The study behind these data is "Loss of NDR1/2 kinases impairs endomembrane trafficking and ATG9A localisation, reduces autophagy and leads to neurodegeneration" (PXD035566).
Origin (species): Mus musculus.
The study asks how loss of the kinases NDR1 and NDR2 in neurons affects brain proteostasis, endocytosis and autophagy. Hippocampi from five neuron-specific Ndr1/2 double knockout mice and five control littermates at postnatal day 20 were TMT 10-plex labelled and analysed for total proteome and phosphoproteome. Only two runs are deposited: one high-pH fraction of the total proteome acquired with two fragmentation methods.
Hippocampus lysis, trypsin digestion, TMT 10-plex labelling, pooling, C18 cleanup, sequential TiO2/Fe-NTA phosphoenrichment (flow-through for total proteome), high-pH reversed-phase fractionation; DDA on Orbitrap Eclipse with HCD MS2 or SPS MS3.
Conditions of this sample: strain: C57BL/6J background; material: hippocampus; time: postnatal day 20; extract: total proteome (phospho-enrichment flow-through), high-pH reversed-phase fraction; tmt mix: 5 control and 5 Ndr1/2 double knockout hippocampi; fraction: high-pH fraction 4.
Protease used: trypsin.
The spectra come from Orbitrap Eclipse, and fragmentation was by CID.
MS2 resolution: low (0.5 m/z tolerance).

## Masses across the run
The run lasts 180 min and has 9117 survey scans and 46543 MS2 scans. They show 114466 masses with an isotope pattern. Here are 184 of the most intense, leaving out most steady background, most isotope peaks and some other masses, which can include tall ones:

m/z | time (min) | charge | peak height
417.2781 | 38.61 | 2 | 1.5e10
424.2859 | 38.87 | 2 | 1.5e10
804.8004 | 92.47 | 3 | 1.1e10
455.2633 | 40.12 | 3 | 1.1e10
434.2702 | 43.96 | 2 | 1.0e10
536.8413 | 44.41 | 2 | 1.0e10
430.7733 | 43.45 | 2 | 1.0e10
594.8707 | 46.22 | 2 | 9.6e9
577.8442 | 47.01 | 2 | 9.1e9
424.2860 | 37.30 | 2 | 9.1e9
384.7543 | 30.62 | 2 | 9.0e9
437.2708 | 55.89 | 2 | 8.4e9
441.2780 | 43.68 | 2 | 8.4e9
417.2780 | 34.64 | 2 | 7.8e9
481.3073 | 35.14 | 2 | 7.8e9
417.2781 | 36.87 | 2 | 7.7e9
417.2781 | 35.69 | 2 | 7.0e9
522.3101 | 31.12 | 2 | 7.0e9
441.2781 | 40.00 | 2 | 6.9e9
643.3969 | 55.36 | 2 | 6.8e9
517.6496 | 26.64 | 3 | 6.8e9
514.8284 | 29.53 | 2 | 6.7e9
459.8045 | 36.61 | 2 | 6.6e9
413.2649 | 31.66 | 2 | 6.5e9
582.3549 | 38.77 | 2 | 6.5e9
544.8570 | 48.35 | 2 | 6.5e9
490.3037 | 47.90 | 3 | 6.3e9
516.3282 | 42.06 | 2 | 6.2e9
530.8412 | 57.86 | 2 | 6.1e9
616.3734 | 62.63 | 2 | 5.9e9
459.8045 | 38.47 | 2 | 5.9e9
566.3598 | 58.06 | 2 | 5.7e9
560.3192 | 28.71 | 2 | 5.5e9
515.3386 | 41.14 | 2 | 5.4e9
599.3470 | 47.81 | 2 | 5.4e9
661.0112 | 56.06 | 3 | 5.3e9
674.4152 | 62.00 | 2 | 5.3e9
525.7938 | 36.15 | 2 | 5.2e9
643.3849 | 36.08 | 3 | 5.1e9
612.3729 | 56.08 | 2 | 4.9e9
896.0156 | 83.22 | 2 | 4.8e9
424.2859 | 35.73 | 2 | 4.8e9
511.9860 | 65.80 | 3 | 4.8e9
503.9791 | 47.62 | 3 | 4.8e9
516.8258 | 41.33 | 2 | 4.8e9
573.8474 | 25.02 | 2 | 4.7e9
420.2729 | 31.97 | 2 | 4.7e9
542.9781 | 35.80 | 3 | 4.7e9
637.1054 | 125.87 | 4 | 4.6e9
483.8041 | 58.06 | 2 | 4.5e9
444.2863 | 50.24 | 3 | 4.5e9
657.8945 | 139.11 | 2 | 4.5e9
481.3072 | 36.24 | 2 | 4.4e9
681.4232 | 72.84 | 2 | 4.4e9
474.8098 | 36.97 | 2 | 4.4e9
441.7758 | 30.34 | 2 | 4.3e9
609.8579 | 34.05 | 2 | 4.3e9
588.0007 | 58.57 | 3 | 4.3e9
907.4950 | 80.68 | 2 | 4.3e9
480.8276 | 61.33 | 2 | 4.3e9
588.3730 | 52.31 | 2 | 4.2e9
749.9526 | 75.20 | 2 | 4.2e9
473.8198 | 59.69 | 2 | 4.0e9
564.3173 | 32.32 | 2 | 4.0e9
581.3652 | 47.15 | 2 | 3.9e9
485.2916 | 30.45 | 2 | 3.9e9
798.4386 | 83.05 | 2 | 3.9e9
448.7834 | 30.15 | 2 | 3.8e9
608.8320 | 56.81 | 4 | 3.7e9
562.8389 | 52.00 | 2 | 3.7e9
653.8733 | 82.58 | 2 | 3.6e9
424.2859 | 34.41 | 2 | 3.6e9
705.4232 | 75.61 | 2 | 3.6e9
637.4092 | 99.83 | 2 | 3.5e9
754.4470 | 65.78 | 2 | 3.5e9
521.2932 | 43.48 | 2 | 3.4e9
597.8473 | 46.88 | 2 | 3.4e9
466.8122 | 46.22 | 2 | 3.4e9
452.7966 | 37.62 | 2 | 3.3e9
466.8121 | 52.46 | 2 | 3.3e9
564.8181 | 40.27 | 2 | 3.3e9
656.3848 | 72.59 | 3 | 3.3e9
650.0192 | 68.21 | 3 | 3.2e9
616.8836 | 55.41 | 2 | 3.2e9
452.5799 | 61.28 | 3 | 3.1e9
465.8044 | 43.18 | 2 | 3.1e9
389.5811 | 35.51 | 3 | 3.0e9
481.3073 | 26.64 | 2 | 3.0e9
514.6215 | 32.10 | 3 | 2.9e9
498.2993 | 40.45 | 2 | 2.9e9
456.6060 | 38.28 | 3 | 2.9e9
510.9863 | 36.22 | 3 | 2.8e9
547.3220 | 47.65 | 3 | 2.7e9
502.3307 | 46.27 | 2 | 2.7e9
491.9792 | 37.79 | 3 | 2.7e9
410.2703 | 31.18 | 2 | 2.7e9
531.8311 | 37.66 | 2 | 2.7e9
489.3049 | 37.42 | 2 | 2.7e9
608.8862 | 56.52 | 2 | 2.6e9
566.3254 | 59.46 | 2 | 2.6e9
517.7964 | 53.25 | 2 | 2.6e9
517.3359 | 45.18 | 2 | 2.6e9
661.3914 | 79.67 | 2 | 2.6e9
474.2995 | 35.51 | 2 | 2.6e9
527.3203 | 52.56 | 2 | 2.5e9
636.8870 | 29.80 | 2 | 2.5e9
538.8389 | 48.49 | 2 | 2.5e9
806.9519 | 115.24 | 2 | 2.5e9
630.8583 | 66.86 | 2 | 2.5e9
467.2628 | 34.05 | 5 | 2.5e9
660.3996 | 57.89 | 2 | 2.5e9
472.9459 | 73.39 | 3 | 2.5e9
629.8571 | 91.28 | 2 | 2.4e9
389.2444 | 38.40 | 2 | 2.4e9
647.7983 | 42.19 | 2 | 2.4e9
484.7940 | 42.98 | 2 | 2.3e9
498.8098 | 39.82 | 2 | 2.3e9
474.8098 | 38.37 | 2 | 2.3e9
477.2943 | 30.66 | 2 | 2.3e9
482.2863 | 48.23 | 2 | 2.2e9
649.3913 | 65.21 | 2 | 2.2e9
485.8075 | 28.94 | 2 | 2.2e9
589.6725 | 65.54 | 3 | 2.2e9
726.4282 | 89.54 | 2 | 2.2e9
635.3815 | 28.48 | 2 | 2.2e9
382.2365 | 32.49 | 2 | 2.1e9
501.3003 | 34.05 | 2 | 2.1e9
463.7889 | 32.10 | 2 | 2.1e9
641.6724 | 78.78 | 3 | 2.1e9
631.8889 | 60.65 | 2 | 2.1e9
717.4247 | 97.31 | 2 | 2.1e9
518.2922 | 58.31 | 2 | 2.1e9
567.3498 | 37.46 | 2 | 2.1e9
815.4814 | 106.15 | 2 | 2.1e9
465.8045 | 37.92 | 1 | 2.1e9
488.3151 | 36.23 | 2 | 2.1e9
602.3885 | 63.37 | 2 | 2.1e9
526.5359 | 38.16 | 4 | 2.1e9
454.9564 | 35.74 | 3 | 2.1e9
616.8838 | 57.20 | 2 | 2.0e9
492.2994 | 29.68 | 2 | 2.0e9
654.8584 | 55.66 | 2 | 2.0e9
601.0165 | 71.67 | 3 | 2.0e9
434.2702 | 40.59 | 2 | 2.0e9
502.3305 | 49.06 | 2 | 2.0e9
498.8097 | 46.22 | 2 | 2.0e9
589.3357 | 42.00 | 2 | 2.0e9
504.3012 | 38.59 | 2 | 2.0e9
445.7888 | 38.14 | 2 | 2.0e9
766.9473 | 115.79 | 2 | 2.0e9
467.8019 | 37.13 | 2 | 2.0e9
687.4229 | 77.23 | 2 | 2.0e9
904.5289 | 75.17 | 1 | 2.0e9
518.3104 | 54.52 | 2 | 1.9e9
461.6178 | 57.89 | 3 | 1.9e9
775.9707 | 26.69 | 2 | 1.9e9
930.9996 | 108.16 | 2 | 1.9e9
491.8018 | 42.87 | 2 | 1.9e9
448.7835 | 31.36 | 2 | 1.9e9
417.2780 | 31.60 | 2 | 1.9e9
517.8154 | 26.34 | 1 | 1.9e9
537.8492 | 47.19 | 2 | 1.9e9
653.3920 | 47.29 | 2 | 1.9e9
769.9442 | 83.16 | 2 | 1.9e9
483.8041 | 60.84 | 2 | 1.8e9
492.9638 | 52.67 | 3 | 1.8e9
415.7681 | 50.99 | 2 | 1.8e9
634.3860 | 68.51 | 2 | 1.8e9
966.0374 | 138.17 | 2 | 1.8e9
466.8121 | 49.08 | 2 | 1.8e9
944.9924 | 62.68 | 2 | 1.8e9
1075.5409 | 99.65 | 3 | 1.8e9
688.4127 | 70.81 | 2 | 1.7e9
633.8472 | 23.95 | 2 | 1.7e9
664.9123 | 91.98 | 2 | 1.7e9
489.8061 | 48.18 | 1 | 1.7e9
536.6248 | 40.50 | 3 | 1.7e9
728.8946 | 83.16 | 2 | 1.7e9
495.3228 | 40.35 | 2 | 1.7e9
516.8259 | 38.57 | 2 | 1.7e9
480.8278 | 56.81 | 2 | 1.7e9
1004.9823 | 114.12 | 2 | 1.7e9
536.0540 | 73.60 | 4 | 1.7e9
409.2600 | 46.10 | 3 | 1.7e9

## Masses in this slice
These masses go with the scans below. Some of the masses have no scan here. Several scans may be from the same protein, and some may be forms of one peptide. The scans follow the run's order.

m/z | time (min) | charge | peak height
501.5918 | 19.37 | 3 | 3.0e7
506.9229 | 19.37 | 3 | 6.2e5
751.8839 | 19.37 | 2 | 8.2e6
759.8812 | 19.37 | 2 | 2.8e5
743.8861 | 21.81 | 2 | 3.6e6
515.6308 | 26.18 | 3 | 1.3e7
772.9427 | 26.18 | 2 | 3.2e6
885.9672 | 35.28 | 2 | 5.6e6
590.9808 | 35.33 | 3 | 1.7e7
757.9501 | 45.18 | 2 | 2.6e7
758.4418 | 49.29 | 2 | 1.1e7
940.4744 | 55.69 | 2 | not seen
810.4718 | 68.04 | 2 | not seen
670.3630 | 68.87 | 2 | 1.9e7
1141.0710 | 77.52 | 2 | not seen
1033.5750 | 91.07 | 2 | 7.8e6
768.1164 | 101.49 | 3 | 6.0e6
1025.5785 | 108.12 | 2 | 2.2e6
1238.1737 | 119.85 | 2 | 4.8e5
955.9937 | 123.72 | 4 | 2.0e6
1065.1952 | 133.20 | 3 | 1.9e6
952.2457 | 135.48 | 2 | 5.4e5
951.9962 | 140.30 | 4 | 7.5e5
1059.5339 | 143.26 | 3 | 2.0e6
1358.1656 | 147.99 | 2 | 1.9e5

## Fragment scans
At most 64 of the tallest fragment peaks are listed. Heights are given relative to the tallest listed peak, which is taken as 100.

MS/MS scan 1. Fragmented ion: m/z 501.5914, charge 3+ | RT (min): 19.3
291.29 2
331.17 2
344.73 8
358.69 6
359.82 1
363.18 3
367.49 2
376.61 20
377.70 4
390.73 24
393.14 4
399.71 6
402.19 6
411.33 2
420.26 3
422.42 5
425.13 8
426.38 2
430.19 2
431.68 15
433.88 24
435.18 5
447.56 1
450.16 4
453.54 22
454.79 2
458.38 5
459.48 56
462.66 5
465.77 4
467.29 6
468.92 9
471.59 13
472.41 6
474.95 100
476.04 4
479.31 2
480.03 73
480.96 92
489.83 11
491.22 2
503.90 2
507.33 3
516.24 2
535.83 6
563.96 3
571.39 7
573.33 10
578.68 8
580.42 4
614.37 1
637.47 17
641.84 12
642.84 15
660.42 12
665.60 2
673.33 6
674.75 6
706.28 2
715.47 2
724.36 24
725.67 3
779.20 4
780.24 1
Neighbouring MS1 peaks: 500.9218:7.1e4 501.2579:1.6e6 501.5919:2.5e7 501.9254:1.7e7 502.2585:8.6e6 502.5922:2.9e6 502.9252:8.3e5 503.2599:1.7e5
Matched peaks: 580.42 -> y3, 637.47 -> y4, 724.36 -> y5, 431.68 -> y6^2, 571.39 -> b3, 433.88 -> b6^2, 453.54 -> b7-18^2
Peptide call: [TMT6plex]-M[Oxidation]GHAHSGM[Oxidation]GK[TMT6plex], 0.99
From: Synapsin-1 (Syn1, O88935)

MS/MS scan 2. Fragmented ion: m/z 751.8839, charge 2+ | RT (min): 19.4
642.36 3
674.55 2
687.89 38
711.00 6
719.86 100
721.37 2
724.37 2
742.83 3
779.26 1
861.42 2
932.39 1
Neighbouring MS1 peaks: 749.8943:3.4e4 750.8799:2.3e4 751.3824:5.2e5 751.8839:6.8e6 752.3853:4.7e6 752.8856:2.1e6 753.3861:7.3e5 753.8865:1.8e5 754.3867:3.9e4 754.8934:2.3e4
Matched peaks: 642.36 -> b4, 742.83 -> parent-18^2
Peptide call: [TMT6plex]-M[Oxidation]GHAHSGM[Oxidation]GK[TMT6plex], 0.90
From: Synapsin-1 (Syn1, O88935)

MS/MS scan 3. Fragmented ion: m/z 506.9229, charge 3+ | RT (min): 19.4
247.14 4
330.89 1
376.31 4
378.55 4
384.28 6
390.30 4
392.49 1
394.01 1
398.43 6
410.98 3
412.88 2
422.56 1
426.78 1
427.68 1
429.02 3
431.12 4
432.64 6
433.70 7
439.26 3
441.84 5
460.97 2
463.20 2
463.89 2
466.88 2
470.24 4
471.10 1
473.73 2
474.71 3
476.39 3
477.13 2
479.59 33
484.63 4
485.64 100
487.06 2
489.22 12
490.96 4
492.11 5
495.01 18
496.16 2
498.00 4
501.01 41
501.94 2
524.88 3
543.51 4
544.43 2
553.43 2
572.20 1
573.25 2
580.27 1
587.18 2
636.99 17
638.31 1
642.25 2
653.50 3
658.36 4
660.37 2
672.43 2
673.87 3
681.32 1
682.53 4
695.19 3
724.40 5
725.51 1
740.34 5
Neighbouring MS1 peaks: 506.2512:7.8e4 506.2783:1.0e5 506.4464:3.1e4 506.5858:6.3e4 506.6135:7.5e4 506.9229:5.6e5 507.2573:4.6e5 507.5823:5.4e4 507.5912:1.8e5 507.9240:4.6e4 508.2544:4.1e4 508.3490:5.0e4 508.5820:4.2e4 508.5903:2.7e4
Matched peaks: 376.31 -> y1, 724.40 -> y5, 466.88 -> y7^2, 658.36 -> b4, 470.24 -> b7^2, 501.01 -> parent-18^3, 725.51 -> y5 13C
Peptide call: [TMT6plex]-M[Dioxidation]GHAHSGM[Oxidation]GK[TMT6plex], 0.85
From: Synapsin-1 (Syn1, O88935)

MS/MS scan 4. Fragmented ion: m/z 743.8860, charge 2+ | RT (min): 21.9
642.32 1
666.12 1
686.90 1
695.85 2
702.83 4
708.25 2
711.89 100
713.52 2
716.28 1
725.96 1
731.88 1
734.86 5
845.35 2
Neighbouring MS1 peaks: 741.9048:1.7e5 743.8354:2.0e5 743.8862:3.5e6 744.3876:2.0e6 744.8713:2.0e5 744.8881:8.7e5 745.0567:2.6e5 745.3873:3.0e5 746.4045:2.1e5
Matched peaks: 734.86 -> parent-18^2
Peptide call: [TMT6plex]-M[Oxidation]GHAHSGMGK[TMT6plex], 0.60
From: Synapsin-1 (Syn1, O88935), if the peptide is right

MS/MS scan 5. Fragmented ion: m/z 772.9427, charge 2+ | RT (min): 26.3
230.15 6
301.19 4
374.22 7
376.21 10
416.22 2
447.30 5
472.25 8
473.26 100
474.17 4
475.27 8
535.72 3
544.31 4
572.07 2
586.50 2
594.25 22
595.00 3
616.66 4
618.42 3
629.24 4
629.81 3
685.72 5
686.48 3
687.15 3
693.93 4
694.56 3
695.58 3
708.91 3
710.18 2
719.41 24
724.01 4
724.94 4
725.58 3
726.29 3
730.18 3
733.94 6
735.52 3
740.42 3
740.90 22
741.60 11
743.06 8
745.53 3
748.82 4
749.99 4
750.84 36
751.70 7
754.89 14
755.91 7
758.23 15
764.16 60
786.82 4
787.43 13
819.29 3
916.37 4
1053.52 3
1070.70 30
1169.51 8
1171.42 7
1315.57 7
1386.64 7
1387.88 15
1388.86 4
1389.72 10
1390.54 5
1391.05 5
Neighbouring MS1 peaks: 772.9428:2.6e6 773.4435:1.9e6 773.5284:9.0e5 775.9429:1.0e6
Matched peaks: 376.21 -> y1, 787.43 -> y5, 1070.70 -> y8, 535.72 -> y8^2, 586.50 -> y9^2, 629.81 -> y10^2, 374.22 -> b2, 475.27 -> b3, 572.07 -> b4, 758.23 -> b6, 1169.51 -> b10, 1053.52 -> y8-17, 740.42 -> b6-18, 447.30 -> a3, 544.31 -> a4, 764.16 -> parent-18^2
Peptide call: [TMT6plex]-GSTPGETGPRK[TMT6plex], 0.99
From: Serine/threonine-protein kinase LMTK3 (Lmtk3, Q5XJV6)

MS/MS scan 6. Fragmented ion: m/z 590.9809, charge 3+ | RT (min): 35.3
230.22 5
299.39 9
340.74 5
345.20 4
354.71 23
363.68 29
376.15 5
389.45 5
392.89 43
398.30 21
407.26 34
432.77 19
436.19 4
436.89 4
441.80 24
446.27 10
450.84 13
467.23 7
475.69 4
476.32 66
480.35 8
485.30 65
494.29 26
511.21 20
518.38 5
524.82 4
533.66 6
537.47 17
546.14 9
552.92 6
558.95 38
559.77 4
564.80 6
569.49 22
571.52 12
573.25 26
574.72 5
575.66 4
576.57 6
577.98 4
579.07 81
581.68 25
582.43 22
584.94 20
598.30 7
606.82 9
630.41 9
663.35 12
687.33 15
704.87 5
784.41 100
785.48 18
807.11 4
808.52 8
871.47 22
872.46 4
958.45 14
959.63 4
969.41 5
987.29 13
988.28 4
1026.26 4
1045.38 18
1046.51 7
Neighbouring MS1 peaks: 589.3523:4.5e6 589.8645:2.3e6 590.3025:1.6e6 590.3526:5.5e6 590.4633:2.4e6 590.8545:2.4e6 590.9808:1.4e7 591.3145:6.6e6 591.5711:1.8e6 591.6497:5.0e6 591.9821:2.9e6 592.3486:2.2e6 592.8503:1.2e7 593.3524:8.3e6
Matched peaks: 345.20 -> y3, 446.27 -> y4, 630.41 -> y6, 687.33 -> y7, 784.41 -> y8, 392.89 -> y8^2, 871.47 -> y9, 436.19 -> y9^2, 958.45 -> y10, 1045.38 -> y11, 511.21 -> b3, 598.30 -> b4, 363.68 -> b5^2, 407.26 -> b6^2, 450.84 -> b7^2, 987.29 -> b8, 494.29 -> b8^2, 571.52 -> b10^2, 606.82 -> b11^2, 663.35 -> b12^2, 969.41 -> b8-18, 485.30 -> b8-18^2, 533.66 -> b9-18^2, 704.87 -> b13-18^2, 584.94 -> parent-18^3, 785.48 -> y8 13C, 872.46 -> y9 13C, 959.63 -> y10 13C, 988.28 -> b8 13C, 1046.51 -> y11 13C
Peptide call: [TMT6plex]-GSHSQSSSPGALTLGR, 0.99
From: Synapsin-1 (Syn1, O88935)

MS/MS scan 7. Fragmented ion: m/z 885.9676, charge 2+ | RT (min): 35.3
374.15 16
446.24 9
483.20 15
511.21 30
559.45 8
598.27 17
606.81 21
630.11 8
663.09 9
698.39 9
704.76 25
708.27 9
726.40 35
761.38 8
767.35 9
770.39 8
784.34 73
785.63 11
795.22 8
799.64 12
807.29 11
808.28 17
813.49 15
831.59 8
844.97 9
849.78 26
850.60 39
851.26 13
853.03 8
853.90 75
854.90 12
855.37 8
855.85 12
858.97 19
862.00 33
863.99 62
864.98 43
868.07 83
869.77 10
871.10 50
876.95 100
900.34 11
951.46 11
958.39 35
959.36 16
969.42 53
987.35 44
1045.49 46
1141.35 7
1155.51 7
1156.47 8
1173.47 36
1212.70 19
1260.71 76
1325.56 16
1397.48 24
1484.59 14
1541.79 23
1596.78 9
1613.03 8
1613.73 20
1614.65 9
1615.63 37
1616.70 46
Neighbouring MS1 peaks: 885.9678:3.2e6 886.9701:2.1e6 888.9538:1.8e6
The same neutral mass as scan 6, in a different charge state and at about the same time. Shared peaks include that scan's b3, b4, b8, b11^2, y4, y8, y10 and y11.
Matched peaks: 446.24 -> y4, 784.34 -> y8, 958.39 -> y10, 1045.49 -> y11, 1173.47 -> y12, 1260.71 -> y13, 1397.48 -> y14, 1484.59 -> y15, 374.15 -> b2, 511.21 -> b3, 598.27 -> b4, 726.40 -> b5, 900.34 -> b7, 987.35 -> b8, 1141.35 -> b10, 606.81 -> b11^2, 1325.56 -> b12, 770.39 -> b14^2, 1596.78 -> b15, 767.35 -> y8-17, 1155.51 -> y12-18, 1156.47 -> y12-17, 708.27 -> b5-18, 795.22 -> b6-18, 969.42 -> b8-18, 761.38 -> b14-18^2, 483.20 -> a3, 876.95 -> parent-18^2, 959.36 -> y10 13C
Peptide call: [TMT6plex]-GSHSQSSSPGALTLGR, 0.99
From: Synapsin-1 (Syn1, O88935)

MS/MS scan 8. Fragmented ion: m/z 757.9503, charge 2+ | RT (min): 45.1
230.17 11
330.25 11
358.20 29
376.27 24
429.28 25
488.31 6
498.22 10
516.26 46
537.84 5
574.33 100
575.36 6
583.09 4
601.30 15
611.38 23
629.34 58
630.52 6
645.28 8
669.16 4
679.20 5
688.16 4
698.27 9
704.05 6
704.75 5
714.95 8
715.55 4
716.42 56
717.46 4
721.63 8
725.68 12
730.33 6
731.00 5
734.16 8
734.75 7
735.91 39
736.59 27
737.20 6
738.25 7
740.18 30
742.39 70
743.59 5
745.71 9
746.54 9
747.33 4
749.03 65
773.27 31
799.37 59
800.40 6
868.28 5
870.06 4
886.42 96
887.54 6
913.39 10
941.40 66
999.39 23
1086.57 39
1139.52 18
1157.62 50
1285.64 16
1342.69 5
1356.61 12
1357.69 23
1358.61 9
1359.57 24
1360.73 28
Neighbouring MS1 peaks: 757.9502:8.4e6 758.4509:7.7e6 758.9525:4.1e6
Matched peaks: 376.27 -> y1, 574.33 -> y3, 645.28 -> y4, 742.39 -> y5, 799.37 -> y6, 886.42 -> y7, 1086.57 -> y9, 1157.62 -> y10, 358.20 -> b1, 429.28 -> b2, 516.26 -> b3, 629.34 -> b4, 716.42 -> b5, 773.27 -> b6, 941.40 -> b8, 1139.52 -> b10, 498.22 -> b3-18, 611.38 -> b4-18, 698.27 -> b5-18, 330.25 -> a1, 488.31 -> a3, 601.30 -> a4, 749.03 -> parent-18^2, 575.36 -> y3 13C, 630.52 -> b4 13C, 717.46 -> b5 13C, 800.40 -> y6 13C, 887.54 -> y7 13C
Peptide call: [TMT6plex]-QASISGPAPTK[TMT6plex], 0.99
From: Synapsin-1 (Syn1, O88935)

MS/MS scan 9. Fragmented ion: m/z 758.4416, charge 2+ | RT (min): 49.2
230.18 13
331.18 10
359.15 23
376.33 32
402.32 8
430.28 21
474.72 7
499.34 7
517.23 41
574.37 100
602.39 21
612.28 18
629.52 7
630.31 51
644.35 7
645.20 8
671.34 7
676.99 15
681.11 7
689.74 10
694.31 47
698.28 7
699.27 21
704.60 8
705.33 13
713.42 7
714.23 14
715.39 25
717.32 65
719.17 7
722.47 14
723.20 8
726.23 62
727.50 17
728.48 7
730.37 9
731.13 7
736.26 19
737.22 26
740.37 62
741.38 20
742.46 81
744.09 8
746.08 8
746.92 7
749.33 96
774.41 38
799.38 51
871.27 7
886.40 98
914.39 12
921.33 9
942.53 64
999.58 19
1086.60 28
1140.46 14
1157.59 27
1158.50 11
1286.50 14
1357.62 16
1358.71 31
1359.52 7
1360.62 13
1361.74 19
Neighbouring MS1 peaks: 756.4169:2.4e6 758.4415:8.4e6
Relative to scan 8, this peptide measures about 0.98 Da heavier. Shared peaks include scan 8's y1, y3, y5, y6, y7, y9 and y10.
Matched peaks: 376.33 -> y1, 574.37 -> y3, 742.46 -> y5, 799.38 -> y6, 886.40 -> y7, 999.58 -> y8, 1086.60 -> y9, 1157.59 -> y10, 359.15 -> b1, 430.28 -> b2, 517.23 -> b3, 630.31 -> b4, 717.32 -> b5, 774.41 -> b6, 942.53 -> b8, 499.34 -> b3-18, 612.28 -> b4-18, 699.27 -> b5-18, 331.18 -> a1, 402.32 -> a2, 602.39 -> a4, 749.33 -> parent-18^2, 1158.50 -> y10 13C
Peptide call: [TMT6plex]-Q[Deamidated]ASISGPAPTK[TMT6plex], 0.99
From: Synapsin-1 (Syn1, O88935)

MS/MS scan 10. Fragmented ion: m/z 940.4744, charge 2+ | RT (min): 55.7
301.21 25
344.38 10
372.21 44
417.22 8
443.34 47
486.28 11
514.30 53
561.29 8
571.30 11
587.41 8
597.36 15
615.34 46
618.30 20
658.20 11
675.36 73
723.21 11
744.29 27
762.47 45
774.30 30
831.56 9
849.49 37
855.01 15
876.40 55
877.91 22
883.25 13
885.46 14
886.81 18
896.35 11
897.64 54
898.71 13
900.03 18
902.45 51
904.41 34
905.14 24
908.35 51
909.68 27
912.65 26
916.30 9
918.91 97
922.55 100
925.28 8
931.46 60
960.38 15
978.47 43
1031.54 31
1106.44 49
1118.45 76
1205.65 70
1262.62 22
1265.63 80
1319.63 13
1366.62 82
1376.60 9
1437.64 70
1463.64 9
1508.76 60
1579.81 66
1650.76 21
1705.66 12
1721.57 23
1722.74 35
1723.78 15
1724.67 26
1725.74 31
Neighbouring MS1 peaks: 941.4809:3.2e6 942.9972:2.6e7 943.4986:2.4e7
Matched peaks: 417.22 -> y5, 561.29 -> y7, 618.30 -> y8, 675.36 -> y9, 774.30 -> y10, 902.45 -> y11, 1031.54 -> y12, 1118.45 -> y13, 1265.63 -> y14, 1366.62 -> y15, 1437.64 -> y16, 1508.76 -> y17, 1579.81 -> y18, 301.21 -> b1, 372.21 -> b2, 443.34 -> b3, 514.30 -> b4, 615.34 -> b5, 762.47 -> b6, 849.49 -> b7, 978.47 -> b8, 1106.44 -> b9, 1205.65 -> b10, 1262.62 -> b11, 1319.63 -> b12, 1376.60 -> b13, 1463.64 -> b14, 658.20 -> y9-17, 885.46 -> y11-17, 597.36 -> b5-18, 744.29 -> b6-18, 831.56 -> b7-18, 960.38 -> b8-18, 344.38 -> a2, 587.41 -> a5, 486.28 -> a4 or y6-18, 931.46 -> parent-18^2
Peptide call: [TMT6plex]-AAAATFSEQVGGGSGGAGR, 0.99
From: Synapsin-1 (Syn1, O88935)

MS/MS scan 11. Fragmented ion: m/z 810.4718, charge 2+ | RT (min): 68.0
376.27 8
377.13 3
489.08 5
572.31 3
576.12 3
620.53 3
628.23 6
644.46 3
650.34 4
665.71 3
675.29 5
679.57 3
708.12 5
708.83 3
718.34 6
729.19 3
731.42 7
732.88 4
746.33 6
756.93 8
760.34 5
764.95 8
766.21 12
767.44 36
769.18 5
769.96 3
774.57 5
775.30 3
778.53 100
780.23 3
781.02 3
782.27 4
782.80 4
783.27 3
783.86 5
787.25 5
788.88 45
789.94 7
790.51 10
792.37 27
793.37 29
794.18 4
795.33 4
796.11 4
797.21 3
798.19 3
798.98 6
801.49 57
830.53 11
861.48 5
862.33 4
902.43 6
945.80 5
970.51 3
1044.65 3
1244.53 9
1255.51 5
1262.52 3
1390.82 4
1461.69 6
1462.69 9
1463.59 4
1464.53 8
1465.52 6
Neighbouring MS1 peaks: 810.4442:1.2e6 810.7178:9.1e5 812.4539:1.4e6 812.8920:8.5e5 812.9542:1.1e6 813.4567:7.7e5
Matched peaks: 376.27 -> y1, 731.42 -> y4, 830.53 -> y5, 1044.65 -> y7, 675.29 -> b5, 790.51 -> b6, 1244.53 -> b10, 861.48 -> a7, 801.49 -> parent-18^2, 377.13 -> y1 13C
Peptide call: [TMT6plex]-TSGTVDVQNLK[TMT6plex], 0.99
From: Cytoplasmic dynein 2 intermediate chain 1 (Dync2i1, Q8C761)

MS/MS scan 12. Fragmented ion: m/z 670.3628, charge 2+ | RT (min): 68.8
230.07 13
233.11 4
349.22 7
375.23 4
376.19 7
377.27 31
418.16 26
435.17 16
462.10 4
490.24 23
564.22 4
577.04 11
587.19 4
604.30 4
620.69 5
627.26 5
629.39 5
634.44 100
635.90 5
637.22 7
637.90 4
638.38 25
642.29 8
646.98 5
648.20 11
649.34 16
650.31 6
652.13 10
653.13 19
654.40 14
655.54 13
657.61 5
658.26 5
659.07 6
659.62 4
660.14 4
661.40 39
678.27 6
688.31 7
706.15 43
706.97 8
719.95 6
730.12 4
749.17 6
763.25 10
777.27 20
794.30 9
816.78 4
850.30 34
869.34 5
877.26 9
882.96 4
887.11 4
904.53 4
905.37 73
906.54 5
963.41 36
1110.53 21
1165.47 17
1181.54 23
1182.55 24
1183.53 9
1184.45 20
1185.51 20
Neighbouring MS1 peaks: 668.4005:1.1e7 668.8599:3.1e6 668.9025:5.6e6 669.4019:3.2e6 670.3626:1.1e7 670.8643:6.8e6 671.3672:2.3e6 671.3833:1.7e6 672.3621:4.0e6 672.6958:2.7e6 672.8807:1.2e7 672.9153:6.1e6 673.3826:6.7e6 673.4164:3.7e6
Matched peaks: 435.17 -> y3, 634.44 -> y5, 763.25 -> y6, 850.30 -> y7, 963.41 -> y8, 377.27 -> b1, 490.24 -> b2, 706.15 -> b4, 777.27 -> b5, 905.37 -> b6, 1165.47 -> b8, 418.16 -> y3-17, 688.31 -> b4-18, 349.22 -> a1, 678.27 -> a4, 661.40 -> parent-18^2, 706.97 -> b4 13C, 906.54 -> b6 13C
Peptide call: [TMT6plex]-FISEAQPYR, 0.99
From: Serine/threonine-protein kinase LMTK3 (Lmtk3, Q5XJV6)

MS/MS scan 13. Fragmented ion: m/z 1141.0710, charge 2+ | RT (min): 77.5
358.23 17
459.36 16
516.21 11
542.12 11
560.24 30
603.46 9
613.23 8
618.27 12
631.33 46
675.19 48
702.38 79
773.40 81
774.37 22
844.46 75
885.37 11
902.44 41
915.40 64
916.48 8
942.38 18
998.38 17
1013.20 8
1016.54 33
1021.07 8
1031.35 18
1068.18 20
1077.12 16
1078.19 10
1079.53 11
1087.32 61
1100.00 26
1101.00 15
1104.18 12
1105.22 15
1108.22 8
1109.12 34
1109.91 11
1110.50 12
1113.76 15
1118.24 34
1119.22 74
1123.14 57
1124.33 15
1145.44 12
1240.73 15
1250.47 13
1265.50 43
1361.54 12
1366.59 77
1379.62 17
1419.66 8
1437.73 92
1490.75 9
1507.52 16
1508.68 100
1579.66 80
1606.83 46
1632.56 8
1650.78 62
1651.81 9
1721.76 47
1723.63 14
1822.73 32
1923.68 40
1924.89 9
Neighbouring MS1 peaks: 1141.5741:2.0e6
Relative to scan 10, the neutral mass is about 401.19 Da heavier. The peaks in common include scan 10's y10, y11, y12, y14, y15, y16, y17 and y18. Moved by the same mass: scan 10's b1 to 702.38 (b5 here), b2 to 773.40 (b6 here), b3 to 844.46 (b7 here), b4 to 915.40 (b8 here), b5 to 1016.54 (b9 here).
Matched peaks: 618.27 -> y8, 675.19 -> y9, 774.37 -> y10, 902.44 -> y11, 1031.35 -> y12, 516.21 -> y12^2, 1265.50 -> y14, 1366.59 -> y15, 1437.73 -> y16, 1508.68 -> y17, 1579.66 -> y18, 1650.78 -> y19, 1721.76 -> y20, 1822.73 -> y21, 1923.68 -> y22, 358.23 -> b1, 459.36 -> b2, 560.24 -> b3, 631.33 -> b4, 702.38 -> b5, 773.40 -> b6, 844.46 -> b7, 915.40 -> b8, 1016.54 -> b9, 1250.47 -> b11, 1379.62 -> b12, 1606.83 -> b14, 885.37 -> y11-17, 1419.66 -> y16-18, 613.23 -> b4-18, 998.38 -> b9-18, 1145.44 -> b10-18, 1490.75 -> b13-17 or y17-18, 916.48 -> b8 13C, 1651.81 -> y19 13C
Peptide call: [TMT6plex]-QTTAAAAATFSEQVGGGSGGAGR, 0.99
From: Synapsin-1 (Syn1, O88935)

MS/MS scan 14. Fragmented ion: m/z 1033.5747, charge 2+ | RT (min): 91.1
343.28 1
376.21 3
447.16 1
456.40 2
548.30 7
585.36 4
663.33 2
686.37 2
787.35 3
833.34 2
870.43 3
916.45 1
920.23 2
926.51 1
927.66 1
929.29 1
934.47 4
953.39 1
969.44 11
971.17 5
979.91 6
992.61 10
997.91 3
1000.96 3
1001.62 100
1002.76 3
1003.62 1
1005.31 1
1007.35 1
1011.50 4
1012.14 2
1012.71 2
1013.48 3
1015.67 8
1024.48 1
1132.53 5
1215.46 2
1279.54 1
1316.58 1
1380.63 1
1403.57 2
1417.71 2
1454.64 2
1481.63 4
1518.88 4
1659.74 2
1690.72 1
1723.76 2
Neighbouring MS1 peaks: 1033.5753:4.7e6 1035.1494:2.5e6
Matched peaks: 376.21 -> y1, 548.30 -> y3, 663.33 -> y4, 1481.63 -> y12, 585.36 -> b3, 686.37 -> b4, 787.35 -> b5, 1518.88 -> b12, 1013.48 -> y8-18
Peptide call: [TMT6plex]-ILETTM[Oxidation]TPTGIDTAK[TMT6plex], 0.99
From: Isoform 2 of Synergin gamma (Synrg, Q5SV85-2) (or a close relative)

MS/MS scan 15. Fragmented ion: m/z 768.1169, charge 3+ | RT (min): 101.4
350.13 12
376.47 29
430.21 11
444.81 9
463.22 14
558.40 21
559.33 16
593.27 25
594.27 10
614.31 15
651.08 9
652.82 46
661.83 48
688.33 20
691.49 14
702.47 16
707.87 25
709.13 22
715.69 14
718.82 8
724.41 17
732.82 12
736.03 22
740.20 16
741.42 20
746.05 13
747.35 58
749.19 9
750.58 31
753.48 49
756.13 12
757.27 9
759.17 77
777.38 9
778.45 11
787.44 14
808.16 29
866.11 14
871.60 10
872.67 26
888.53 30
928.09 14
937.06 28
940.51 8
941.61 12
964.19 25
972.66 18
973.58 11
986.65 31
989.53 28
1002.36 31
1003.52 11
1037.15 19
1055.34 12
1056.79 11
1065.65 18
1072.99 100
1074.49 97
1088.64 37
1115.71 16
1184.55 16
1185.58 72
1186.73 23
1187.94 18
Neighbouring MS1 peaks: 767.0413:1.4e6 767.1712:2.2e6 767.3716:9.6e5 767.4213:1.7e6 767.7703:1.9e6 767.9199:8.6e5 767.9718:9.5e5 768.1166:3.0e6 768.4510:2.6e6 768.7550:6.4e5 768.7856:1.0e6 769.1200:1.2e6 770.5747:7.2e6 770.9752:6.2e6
Matched peaks: 787.44 -> y5, 888.53 -> y6, 989.53 -> y7, 1088.64 -> y8, 651.08 -> y10^2, 808.16 -> y13^2, 872.67 -> y14^2, 937.06 -> y15^2, 986.65 -> y16^2, 430.21 -> b2, 688.33 -> b4, 759.17 -> b5, 1002.36 -> b7, 1115.71 -> b8, 558.40 -> b8^2, 964.19 -> b16^2, 741.42 -> b5-18, 444.81 -> y6^2 or b6^2, 707.87 -> y11^2 or b11^2, 1003.52 -> b7 13C
Peptide call: [TMT6plex]-TVEEAENIVVTTGVVRK[TMT6plex], 0.99
From: Gamma-synuclein (Sncg, Q9Z0F7)

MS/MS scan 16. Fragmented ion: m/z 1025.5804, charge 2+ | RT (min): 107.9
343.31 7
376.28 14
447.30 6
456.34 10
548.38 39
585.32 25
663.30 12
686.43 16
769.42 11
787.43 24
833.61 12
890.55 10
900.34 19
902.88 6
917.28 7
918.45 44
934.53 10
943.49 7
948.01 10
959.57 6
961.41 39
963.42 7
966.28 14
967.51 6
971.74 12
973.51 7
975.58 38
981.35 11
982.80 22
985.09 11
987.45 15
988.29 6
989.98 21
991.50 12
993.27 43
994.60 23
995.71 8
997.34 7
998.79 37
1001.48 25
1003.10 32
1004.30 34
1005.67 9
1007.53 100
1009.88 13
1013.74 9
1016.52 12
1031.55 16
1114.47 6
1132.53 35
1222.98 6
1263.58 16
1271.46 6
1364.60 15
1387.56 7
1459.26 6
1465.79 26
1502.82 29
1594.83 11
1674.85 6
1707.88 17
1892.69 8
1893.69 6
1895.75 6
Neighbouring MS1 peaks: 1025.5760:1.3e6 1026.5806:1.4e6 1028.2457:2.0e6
Relative to scan 14, the neutral mass is about 15.99 Da lighter. Shared peaks include that scan's b3, b4, b5, y1, y3 and y4. Moved by the same mass: that scan's b12 to 1502.82, y12 to 1465.79.
Matched peaks: 376.28 -> y1, 447.30 -> y2, 548.38 -> y3, 663.30 -> y4, 833.61 -> y6, 934.53 -> y7, 1031.55 -> y8, 1132.53 -> y9, 1263.58 -> y10, 1364.60 -> y11, 1465.79 -> y12, 1594.83 -> y13, 1707.88 -> y14, 343.31 -> b1, 456.34 -> b2, 585.32 -> b3, 686.43 -> b4, 787.43 -> b5, 918.45 -> b6, 1502.82 -> b12, 1674.85 -> b14, 1114.47 -> y9-18, 769.42 -> b5-18, 900.34 -> b6-18, 1001.48 -> b7-18, 890.55 -> a6, 991.50 -> a7, 1016.52 -> parent-18^2
Peptide call: [TMT6plex]-ILETTMTPTGIDTAK[TMT6plex], 0.99
From: Isoform 2 of Synergin gamma (Synrg, Q5SV85-2) (or a close relative)

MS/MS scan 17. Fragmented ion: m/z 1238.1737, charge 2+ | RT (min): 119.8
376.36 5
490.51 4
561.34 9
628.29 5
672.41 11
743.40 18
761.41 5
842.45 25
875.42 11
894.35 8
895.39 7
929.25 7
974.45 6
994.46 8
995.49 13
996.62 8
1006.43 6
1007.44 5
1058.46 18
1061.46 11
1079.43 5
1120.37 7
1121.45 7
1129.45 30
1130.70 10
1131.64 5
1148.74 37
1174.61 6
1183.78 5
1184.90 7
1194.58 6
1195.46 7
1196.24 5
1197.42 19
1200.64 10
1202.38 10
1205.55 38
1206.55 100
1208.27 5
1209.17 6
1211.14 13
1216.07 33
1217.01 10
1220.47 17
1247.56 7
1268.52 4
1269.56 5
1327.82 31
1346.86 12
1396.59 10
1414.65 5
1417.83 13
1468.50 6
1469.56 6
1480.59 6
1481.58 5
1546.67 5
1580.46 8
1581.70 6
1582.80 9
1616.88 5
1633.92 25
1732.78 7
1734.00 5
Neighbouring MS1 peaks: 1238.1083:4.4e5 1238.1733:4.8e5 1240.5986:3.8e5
Matched peaks: 376.36 -> y1, 490.51 -> y2, 561.34 -> y3, 761.41 -> y5, 875.42 -> y6, 974.45 -> y7, 1061.46 -> y8, 1148.74 -> y9, 1247.56 -> y10, 1346.86 -> y11, 1417.83 -> y12, 1633.92 -> y14, 1732.78 -> y15, 995.49 -> y18^2, 672.41 -> b4, 743.40 -> b5, 842.45 -> b6, 1058.46 -> b8, 1129.45 -> b9, 1327.82 -> b11, 1414.65 -> b12, 1616.88 -> y14-17, 1396.59 -> b12-18, 1582.80 -> b14-18, 1200.64 -> a10
Peptide call: [TMT6plex]-EQANAVSEAVVSSVNTVANK[TMT6plex], 0.99
From: Gamma-synuclein (Sncg, Q9Z0F7)

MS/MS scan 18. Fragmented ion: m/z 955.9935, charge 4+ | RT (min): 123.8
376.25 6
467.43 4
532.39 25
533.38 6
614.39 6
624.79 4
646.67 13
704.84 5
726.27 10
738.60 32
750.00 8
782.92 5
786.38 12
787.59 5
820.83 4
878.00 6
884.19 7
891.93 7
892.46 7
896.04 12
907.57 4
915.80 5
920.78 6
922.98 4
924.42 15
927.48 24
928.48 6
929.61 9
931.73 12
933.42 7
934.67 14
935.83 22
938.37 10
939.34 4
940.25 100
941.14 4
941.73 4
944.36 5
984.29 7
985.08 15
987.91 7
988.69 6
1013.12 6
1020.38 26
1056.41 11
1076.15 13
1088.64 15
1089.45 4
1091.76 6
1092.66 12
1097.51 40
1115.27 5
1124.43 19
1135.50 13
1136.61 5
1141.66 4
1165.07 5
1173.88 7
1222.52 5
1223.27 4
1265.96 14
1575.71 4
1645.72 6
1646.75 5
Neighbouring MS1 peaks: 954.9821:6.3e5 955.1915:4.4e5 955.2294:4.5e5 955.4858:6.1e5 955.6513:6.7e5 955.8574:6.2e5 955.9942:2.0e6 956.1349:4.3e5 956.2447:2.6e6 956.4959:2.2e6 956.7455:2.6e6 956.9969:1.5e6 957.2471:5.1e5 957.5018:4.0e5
Matched peaks: 376.25 -> y1, 532.39 -> y3, 1088.64 -> y18^2, 726.27 -> y18^3, 1124.43 -> y19^2, 1173.88 -> y20^2, 934.67 -> y24^3, 786.38 -> b5, 933.42 -> b6, 1135.50 -> b8, 738.60 -> b11^2, 891.93 -> b14^2, 1265.96 -> b22^2, 1097.51 -> b28^3, 927.48 -> b15^2 or y15^2, 1020.38 -> b7 or y17^2, 533.38 -> y3 13C, 1136.61 -> b8 13C
Peptide call: [TMT6plex]-VEQAEFSDLNLVAHAN[Deamidated]GGFSVDM[Oxidation]EVLRNGVK[TMT6plex], 0.45; [TMT6plex]-VEQAEFSDLNLVAHANGGFSVDM[Oxidation]EVLRN[Deamidated]GVK[TMT6plex], 0.40
From: Synapsin-1 (Syn1, O88935)

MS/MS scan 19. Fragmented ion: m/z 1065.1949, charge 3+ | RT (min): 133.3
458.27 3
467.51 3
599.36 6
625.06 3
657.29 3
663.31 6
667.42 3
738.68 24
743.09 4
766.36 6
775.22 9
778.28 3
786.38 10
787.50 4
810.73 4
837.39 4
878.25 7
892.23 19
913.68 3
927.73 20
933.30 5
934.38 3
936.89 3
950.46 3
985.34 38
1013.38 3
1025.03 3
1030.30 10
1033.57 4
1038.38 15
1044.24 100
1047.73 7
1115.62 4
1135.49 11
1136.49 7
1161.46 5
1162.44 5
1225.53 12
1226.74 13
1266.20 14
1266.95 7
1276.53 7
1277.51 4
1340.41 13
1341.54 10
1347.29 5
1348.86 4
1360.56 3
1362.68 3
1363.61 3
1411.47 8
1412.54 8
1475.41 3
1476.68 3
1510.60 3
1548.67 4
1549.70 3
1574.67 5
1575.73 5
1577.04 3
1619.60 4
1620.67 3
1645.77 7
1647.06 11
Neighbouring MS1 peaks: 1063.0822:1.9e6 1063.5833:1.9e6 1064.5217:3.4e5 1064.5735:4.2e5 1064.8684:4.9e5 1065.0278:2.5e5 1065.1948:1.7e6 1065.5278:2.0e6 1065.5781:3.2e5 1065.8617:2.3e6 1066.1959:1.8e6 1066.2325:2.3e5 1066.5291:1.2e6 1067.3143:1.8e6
Matched peaks: 663.31 -> y5, 778.28 -> y6, 1225.53 -> y11, 1340.41 -> y12, 1411.47 -> y13, 1548.67 -> y14, 775.22 -> y14^2, 1619.60 -> y15, 1030.30 -> y19^2, 458.27 -> b2, 657.29 -> b4, 786.38 -> b5, 933.30 -> b6, 1135.49 -> b8, 1362.68 -> b10, 1574.67 -> b12, 1645.77 -> b13, 892.23 -> b14^2, 927.73 -> b15^2, 985.34 -> b16^2, 1013.38 -> b17^2, 1115.62 -> b19^2, 1266.20 -> b22^2, 787.50 -> b5 13C, 934.38 -> b6 13C, 1136.49 -> b8 13C, 1341.54 -> y12 13C, 1363.61 -> b10 13C, 1412.54 -> y13 13C, 1549.70 -> y14 13C, 1575.73 -> b12 13C, 1620.67 -> y15 13C
Peptide call: [TMT6plex]-VEQAEFSDLNLVAHAN[Deamidated]GGFSVDM[Oxidation]EVLR, 0.98
From: Synapsin-1 (Syn1, O88935)

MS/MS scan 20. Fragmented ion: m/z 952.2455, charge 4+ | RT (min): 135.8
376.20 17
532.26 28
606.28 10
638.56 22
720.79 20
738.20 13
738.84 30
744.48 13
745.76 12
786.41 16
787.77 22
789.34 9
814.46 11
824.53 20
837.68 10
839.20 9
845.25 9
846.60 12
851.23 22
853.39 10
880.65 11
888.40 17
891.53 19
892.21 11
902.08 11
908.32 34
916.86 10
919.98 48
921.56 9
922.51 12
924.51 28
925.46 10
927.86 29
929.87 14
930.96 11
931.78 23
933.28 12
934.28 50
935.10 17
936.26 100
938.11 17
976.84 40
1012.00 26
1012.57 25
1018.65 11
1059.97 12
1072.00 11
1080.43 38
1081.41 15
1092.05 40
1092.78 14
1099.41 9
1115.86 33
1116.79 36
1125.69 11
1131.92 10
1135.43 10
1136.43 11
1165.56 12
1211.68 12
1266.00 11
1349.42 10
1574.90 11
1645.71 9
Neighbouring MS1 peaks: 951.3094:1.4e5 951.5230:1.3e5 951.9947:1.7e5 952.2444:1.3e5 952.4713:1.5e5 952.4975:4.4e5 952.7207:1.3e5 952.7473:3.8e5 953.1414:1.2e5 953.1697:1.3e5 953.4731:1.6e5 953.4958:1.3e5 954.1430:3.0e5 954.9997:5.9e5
Matched peaks: 376.20 -> y1, 532.26 -> y3, 638.56 -> y9^2, 919.98 -> y15^2, 976.84 -> y16^2, 1012.00 -> y17^2, 1080.43 -> y18^2, 1165.56 -> y20^2, 786.41 -> b5, 1135.43 -> b8, 1645.71 -> b13, 892.21 -> b14^2, 927.86 -> b15^2, 1266.00 -> b22^2, 1092.05 -> b28^3, 1574.90 -> b12 or y27^2
Peptide call: [TMT6plex]-VEQAEFSDLNLVAHANGGFSVDMEVLRN[Deamidated]GVK[TMT6plex] as its M+1 isotope, 0.85
From: Synapsin-1 (Syn1, O88935)

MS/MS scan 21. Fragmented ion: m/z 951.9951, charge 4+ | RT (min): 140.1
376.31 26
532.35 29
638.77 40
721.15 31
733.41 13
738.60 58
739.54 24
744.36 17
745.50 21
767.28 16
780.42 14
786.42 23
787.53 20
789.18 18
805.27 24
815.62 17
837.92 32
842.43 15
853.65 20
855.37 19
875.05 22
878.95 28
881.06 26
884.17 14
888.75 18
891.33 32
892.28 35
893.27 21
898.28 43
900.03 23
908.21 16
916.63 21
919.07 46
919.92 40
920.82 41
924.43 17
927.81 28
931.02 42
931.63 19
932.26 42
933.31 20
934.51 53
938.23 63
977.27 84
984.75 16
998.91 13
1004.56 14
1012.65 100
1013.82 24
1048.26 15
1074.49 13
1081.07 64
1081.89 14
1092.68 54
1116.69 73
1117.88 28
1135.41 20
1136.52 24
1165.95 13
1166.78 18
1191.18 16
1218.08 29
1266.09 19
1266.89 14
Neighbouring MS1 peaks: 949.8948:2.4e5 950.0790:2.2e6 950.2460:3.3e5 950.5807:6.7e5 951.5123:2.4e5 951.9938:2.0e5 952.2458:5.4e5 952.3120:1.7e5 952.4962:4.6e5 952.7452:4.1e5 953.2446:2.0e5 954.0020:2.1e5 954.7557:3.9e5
Against scan 19, the neutral mass is about 611.39 Da heavier. Shared peaks include scan 19's b5, b8, b14^2, b15^2 and b22^2.
Matched peaks: 376.31 -> y1, 532.35 -> y3, 916.63 -> y6, 745.50 -> y11^2, 789.18 -> y12^2, 721.15 -> y18^3, 1165.95 -> y20^2, 786.42 -> b5, 1135.41 -> b8, 892.28 -> b14^2, 927.81 -> b15^2, 984.75 -> b16^2, 1266.09 -> b22^2
Peptide call: [TMT6plex]-VEQAEFSDLNLVAHANGGFSVDMEVLRN[Deamidated]GVK[TMT6plex], 0.85
From: Synapsin-1 (Syn1, O88935)

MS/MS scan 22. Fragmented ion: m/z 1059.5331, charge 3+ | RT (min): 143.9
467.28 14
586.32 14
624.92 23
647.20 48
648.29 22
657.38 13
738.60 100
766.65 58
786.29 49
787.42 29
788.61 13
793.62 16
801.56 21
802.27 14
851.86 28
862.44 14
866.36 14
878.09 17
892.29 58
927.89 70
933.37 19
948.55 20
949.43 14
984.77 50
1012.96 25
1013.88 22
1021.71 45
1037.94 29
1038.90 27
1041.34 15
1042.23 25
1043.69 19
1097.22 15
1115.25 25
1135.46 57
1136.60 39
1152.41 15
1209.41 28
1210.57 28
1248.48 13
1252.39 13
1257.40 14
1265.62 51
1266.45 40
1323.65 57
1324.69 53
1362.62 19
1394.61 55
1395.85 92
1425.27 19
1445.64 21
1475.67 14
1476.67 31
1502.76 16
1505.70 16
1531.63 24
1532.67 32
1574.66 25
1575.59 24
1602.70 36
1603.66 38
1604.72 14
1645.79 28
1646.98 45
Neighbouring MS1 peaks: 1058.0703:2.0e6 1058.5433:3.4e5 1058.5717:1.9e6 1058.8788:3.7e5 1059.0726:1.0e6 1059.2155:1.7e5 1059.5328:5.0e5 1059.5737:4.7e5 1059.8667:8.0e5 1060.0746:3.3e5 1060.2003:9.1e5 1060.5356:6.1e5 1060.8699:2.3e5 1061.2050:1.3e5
Compared with scan 19, this peptide measures about 16.99 Da lighter. Shared peaks include scan 19's b6, b8, b10, b12, b13, b14^2, b15^2 and b19^2. Shifted by that mass, divided by the ion's charge: scan 19's y12 to 1323.65, y13 to 1394.61, y14 to 1531.63, y14^2 to 766.65, y15 to 1602.70.
Matched peaks: 647.20 -> y5, 948.55 -> y8, 1152.41 -> y10, 1209.41 -> y11, 1323.65 -> y12, 1394.61 -> y13, 1531.63 -> y14, 766.65 -> y14^2, 1602.70 -> y15, 802.27 -> y15^2, 851.86 -> y16^2, 1021.71 -> y19^2, 586.32 -> b3, 657.38 -> b4, 786.29 -> b5, 933.37 -> b6, 1135.46 -> b8, 1248.48 -> b9, 624.92 -> b9^2, 1362.62 -> b10, 1475.67 -> b11, 1574.66 -> b12, 1645.79 -> b13, 892.29 -> b14^2, 927.89 -> b15^2, 984.77 -> b16^2, 1041.34 -> b18^2, 1115.25 -> b19^2, 1265.62 -> b22^2, 1395.85 -> b24^2, 1445.64 -> b25^2, 648.29 -> y5 13C, 787.42 -> b5 13C, 949.43 -> y8 13C, 1136.60 -> b8 13C, 1324.69 -> y12 13C, 1575.59 -> b12 13C, 1603.66 -> y15 13C
Peptide call: [TMT6plex]-VEQAEFSDLNLVAHANGGFSVDMEVLR, 0.99
From: Synapsin-1 (Syn1, O88935)

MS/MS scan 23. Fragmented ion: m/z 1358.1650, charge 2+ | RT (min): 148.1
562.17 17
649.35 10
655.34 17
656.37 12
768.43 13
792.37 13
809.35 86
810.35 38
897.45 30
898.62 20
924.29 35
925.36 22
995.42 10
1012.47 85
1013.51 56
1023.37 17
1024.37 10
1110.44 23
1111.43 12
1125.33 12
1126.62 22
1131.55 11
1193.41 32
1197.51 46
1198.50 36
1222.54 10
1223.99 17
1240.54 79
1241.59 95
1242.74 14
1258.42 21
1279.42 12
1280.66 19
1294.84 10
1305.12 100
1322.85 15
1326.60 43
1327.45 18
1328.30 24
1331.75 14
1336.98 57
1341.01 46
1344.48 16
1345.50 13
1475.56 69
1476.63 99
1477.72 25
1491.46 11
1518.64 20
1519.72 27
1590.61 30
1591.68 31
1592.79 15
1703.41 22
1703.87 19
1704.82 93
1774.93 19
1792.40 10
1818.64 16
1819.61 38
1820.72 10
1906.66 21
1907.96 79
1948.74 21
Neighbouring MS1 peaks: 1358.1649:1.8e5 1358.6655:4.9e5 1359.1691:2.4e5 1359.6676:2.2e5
Matched peaks: 562.17 -> y3, 649.35 -> y4, 809.35 -> y5, 924.29 -> y6, 1023.37 -> y7, 1110.44 -> y8, 1197.51 -> y9, 1344.48 -> y10, 1475.56 -> y11, 1590.61 -> y12, 1818.64 -> y14, 1193.41 -> y19^2, 655.34 -> b4, 768.43 -> b5, 897.45 -> b6, 1012.47 -> b7, 1240.54 -> b9, 1518.64 -> b11, 792.37 -> y5-17, 995.42 -> b7-17, 1222.54 -> b9-18, 810.35 -> y5 13C, 898.62 -> b6 13C, 925.36 -> y6 13C, 1013.51 -> b7 13C, 1024.37 -> y7 13C, 1111.43 -> y8 13C, 1198.50 -> y9 13C, 1345.50 -> y10 13C, 1591.68 -> y12 13C
Peptide call: [TMT6plex]-TPLNLEDLDMFSSVDC[Carbamidomethyl]SGEK[TMT6plex], 0.99
From: Isoform 2 of Synergin gamma (Synrg, Q5SV85-2) (or a close relative)

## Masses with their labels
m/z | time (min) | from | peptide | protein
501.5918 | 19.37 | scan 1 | [TMT6plex]-M[Oxidation]GHAHSGM[Oxidation]GK[TMT6plex] | Syn1
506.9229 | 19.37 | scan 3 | [TMT6plex]-M[Dioxidation]GHAHSGM[Oxidation]GK[TMT6plex] | Syn1
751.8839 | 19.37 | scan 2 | [TMT6plex]-M[Oxidation]GHAHSGM[Oxidation]GK[TMT6plex] | Syn1
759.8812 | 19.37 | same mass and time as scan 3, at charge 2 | [TMT6plex]-M[Dioxidation]GHAHSGM[Oxidation]GK[TMT6plex] | Syn1
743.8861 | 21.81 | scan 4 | [TMT6plex]-M[Oxidation]GHAHSGMGK[TMT6plex] (uncertain) | Syn1, if the peptide is right
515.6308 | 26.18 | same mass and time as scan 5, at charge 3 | [TMT6plex]-GSTPGETGPRK[TMT6plex] | Lmtk3
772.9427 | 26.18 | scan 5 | [TMT6plex]-GSTPGETGPRK[TMT6plex] | Lmtk3
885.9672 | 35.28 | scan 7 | [TMT6plex]-GSHSQSSSPGALTLGR | Syn1
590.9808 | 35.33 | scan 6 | [TMT6plex]-GSHSQSSSPGALTLGR | Syn1
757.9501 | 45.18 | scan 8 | [TMT6plex]-QASISGPAPTK[TMT6plex] | Syn1
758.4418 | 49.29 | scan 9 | [TMT6plex]-Q[Deamidated]ASISGPAPTK[TMT6plex] | Syn1
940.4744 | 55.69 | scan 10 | [TMT6plex]-AAAATFSEQVGGGSGGAGR | Syn1
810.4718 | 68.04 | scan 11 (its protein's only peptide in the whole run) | [TMT6plex]-TSGTVDVQNLK[TMT6plex] | Dync2i1 (rests on one peptide)
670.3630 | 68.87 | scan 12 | [TMT6plex]-FISEAQPYR | Lmtk3
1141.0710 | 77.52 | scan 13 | [TMT6plex]-QTTAAAAATFSEQVGGGSGGAGR | Syn1
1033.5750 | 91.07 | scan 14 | [TMT6plex]-ILETTM[Oxidation]TPTGIDTAK[TMT6plex] | Synrg (or a close relative)
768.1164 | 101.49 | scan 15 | [TMT6plex]-TVEEAENIVVTTGVVRK[TMT6plex] | Sncg
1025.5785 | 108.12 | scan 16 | [TMT6plex]-ILETTMTPTGIDTAK[TMT6plex] | Synrg (or a close relative)
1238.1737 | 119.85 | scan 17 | [TMT6plex]-EQANAVSEAVVSSVNTVANK[TMT6plex] | Sncg
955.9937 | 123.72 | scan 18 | [TMT6plex]-VEQAEFSDLNLVAHAN[Deamidated]GGFSVDM[Oxidation]EVLRNGVK[TMT6plex] (site uncertain) | Syn1
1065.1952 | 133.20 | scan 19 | [TMT6plex]-VEQAEFSDLNLVAHAN[Deamidated]GGFSVDM[Oxidation]EVLR | Syn1
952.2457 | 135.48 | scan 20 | [TMT6plex]-VEQAEFSDLNLVAHANGGFSVDMEVLRN[Deamidated]GVK[TMT6plex] as its M+1 isotope | Syn1
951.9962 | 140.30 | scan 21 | [TMT6plex]-VEQAEFSDLNLVAHANGGFSVDMEVLRN[Deamidated]GVK[TMT6plex] | Syn1
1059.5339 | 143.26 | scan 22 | [TMT6plex]-VEQAEFSDLNLVAHANGGFSVDMEVLR | Syn1
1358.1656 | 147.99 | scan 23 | [TMT6plex]-TPLNLEDLDMFSSVDC[Carbamidomethyl]SGEK[TMT6plex] | Synrg (or a close relative)

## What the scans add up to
- Scans 1, 2, 3, 6, 7, 8, 9, 10, 13, 18, 19, 20, 21 and 22: 7 peptides of Synapsin-1 (Syn1, O88935). These scans cover residues 86-108, 143-173, 270-279, 431-446 and 566-576 of its 706 residues. Scan 4 may belong here too.
- Scans 5 and 12: 2 peptides of Serine/threonine-protein kinase LMTK3 (Lmtk3, Q5XJV6). These scans cover residues 178-186 and 876-886 of its 1424 residues.
- Scans 14, 16 and 23: 2 peptides of Isoform 2 of Synergin gamma (Synrg, Q5SV85-2). These scans cover residues 225-239 and 525-544 of its 1138 residues. Each could also come from a close relative.
- Scans 15 and 17: 2 peptides of Gamma-synuclein (Sncg, Q9Z0F7). These scans cover residues 61-97 of its 123 residues.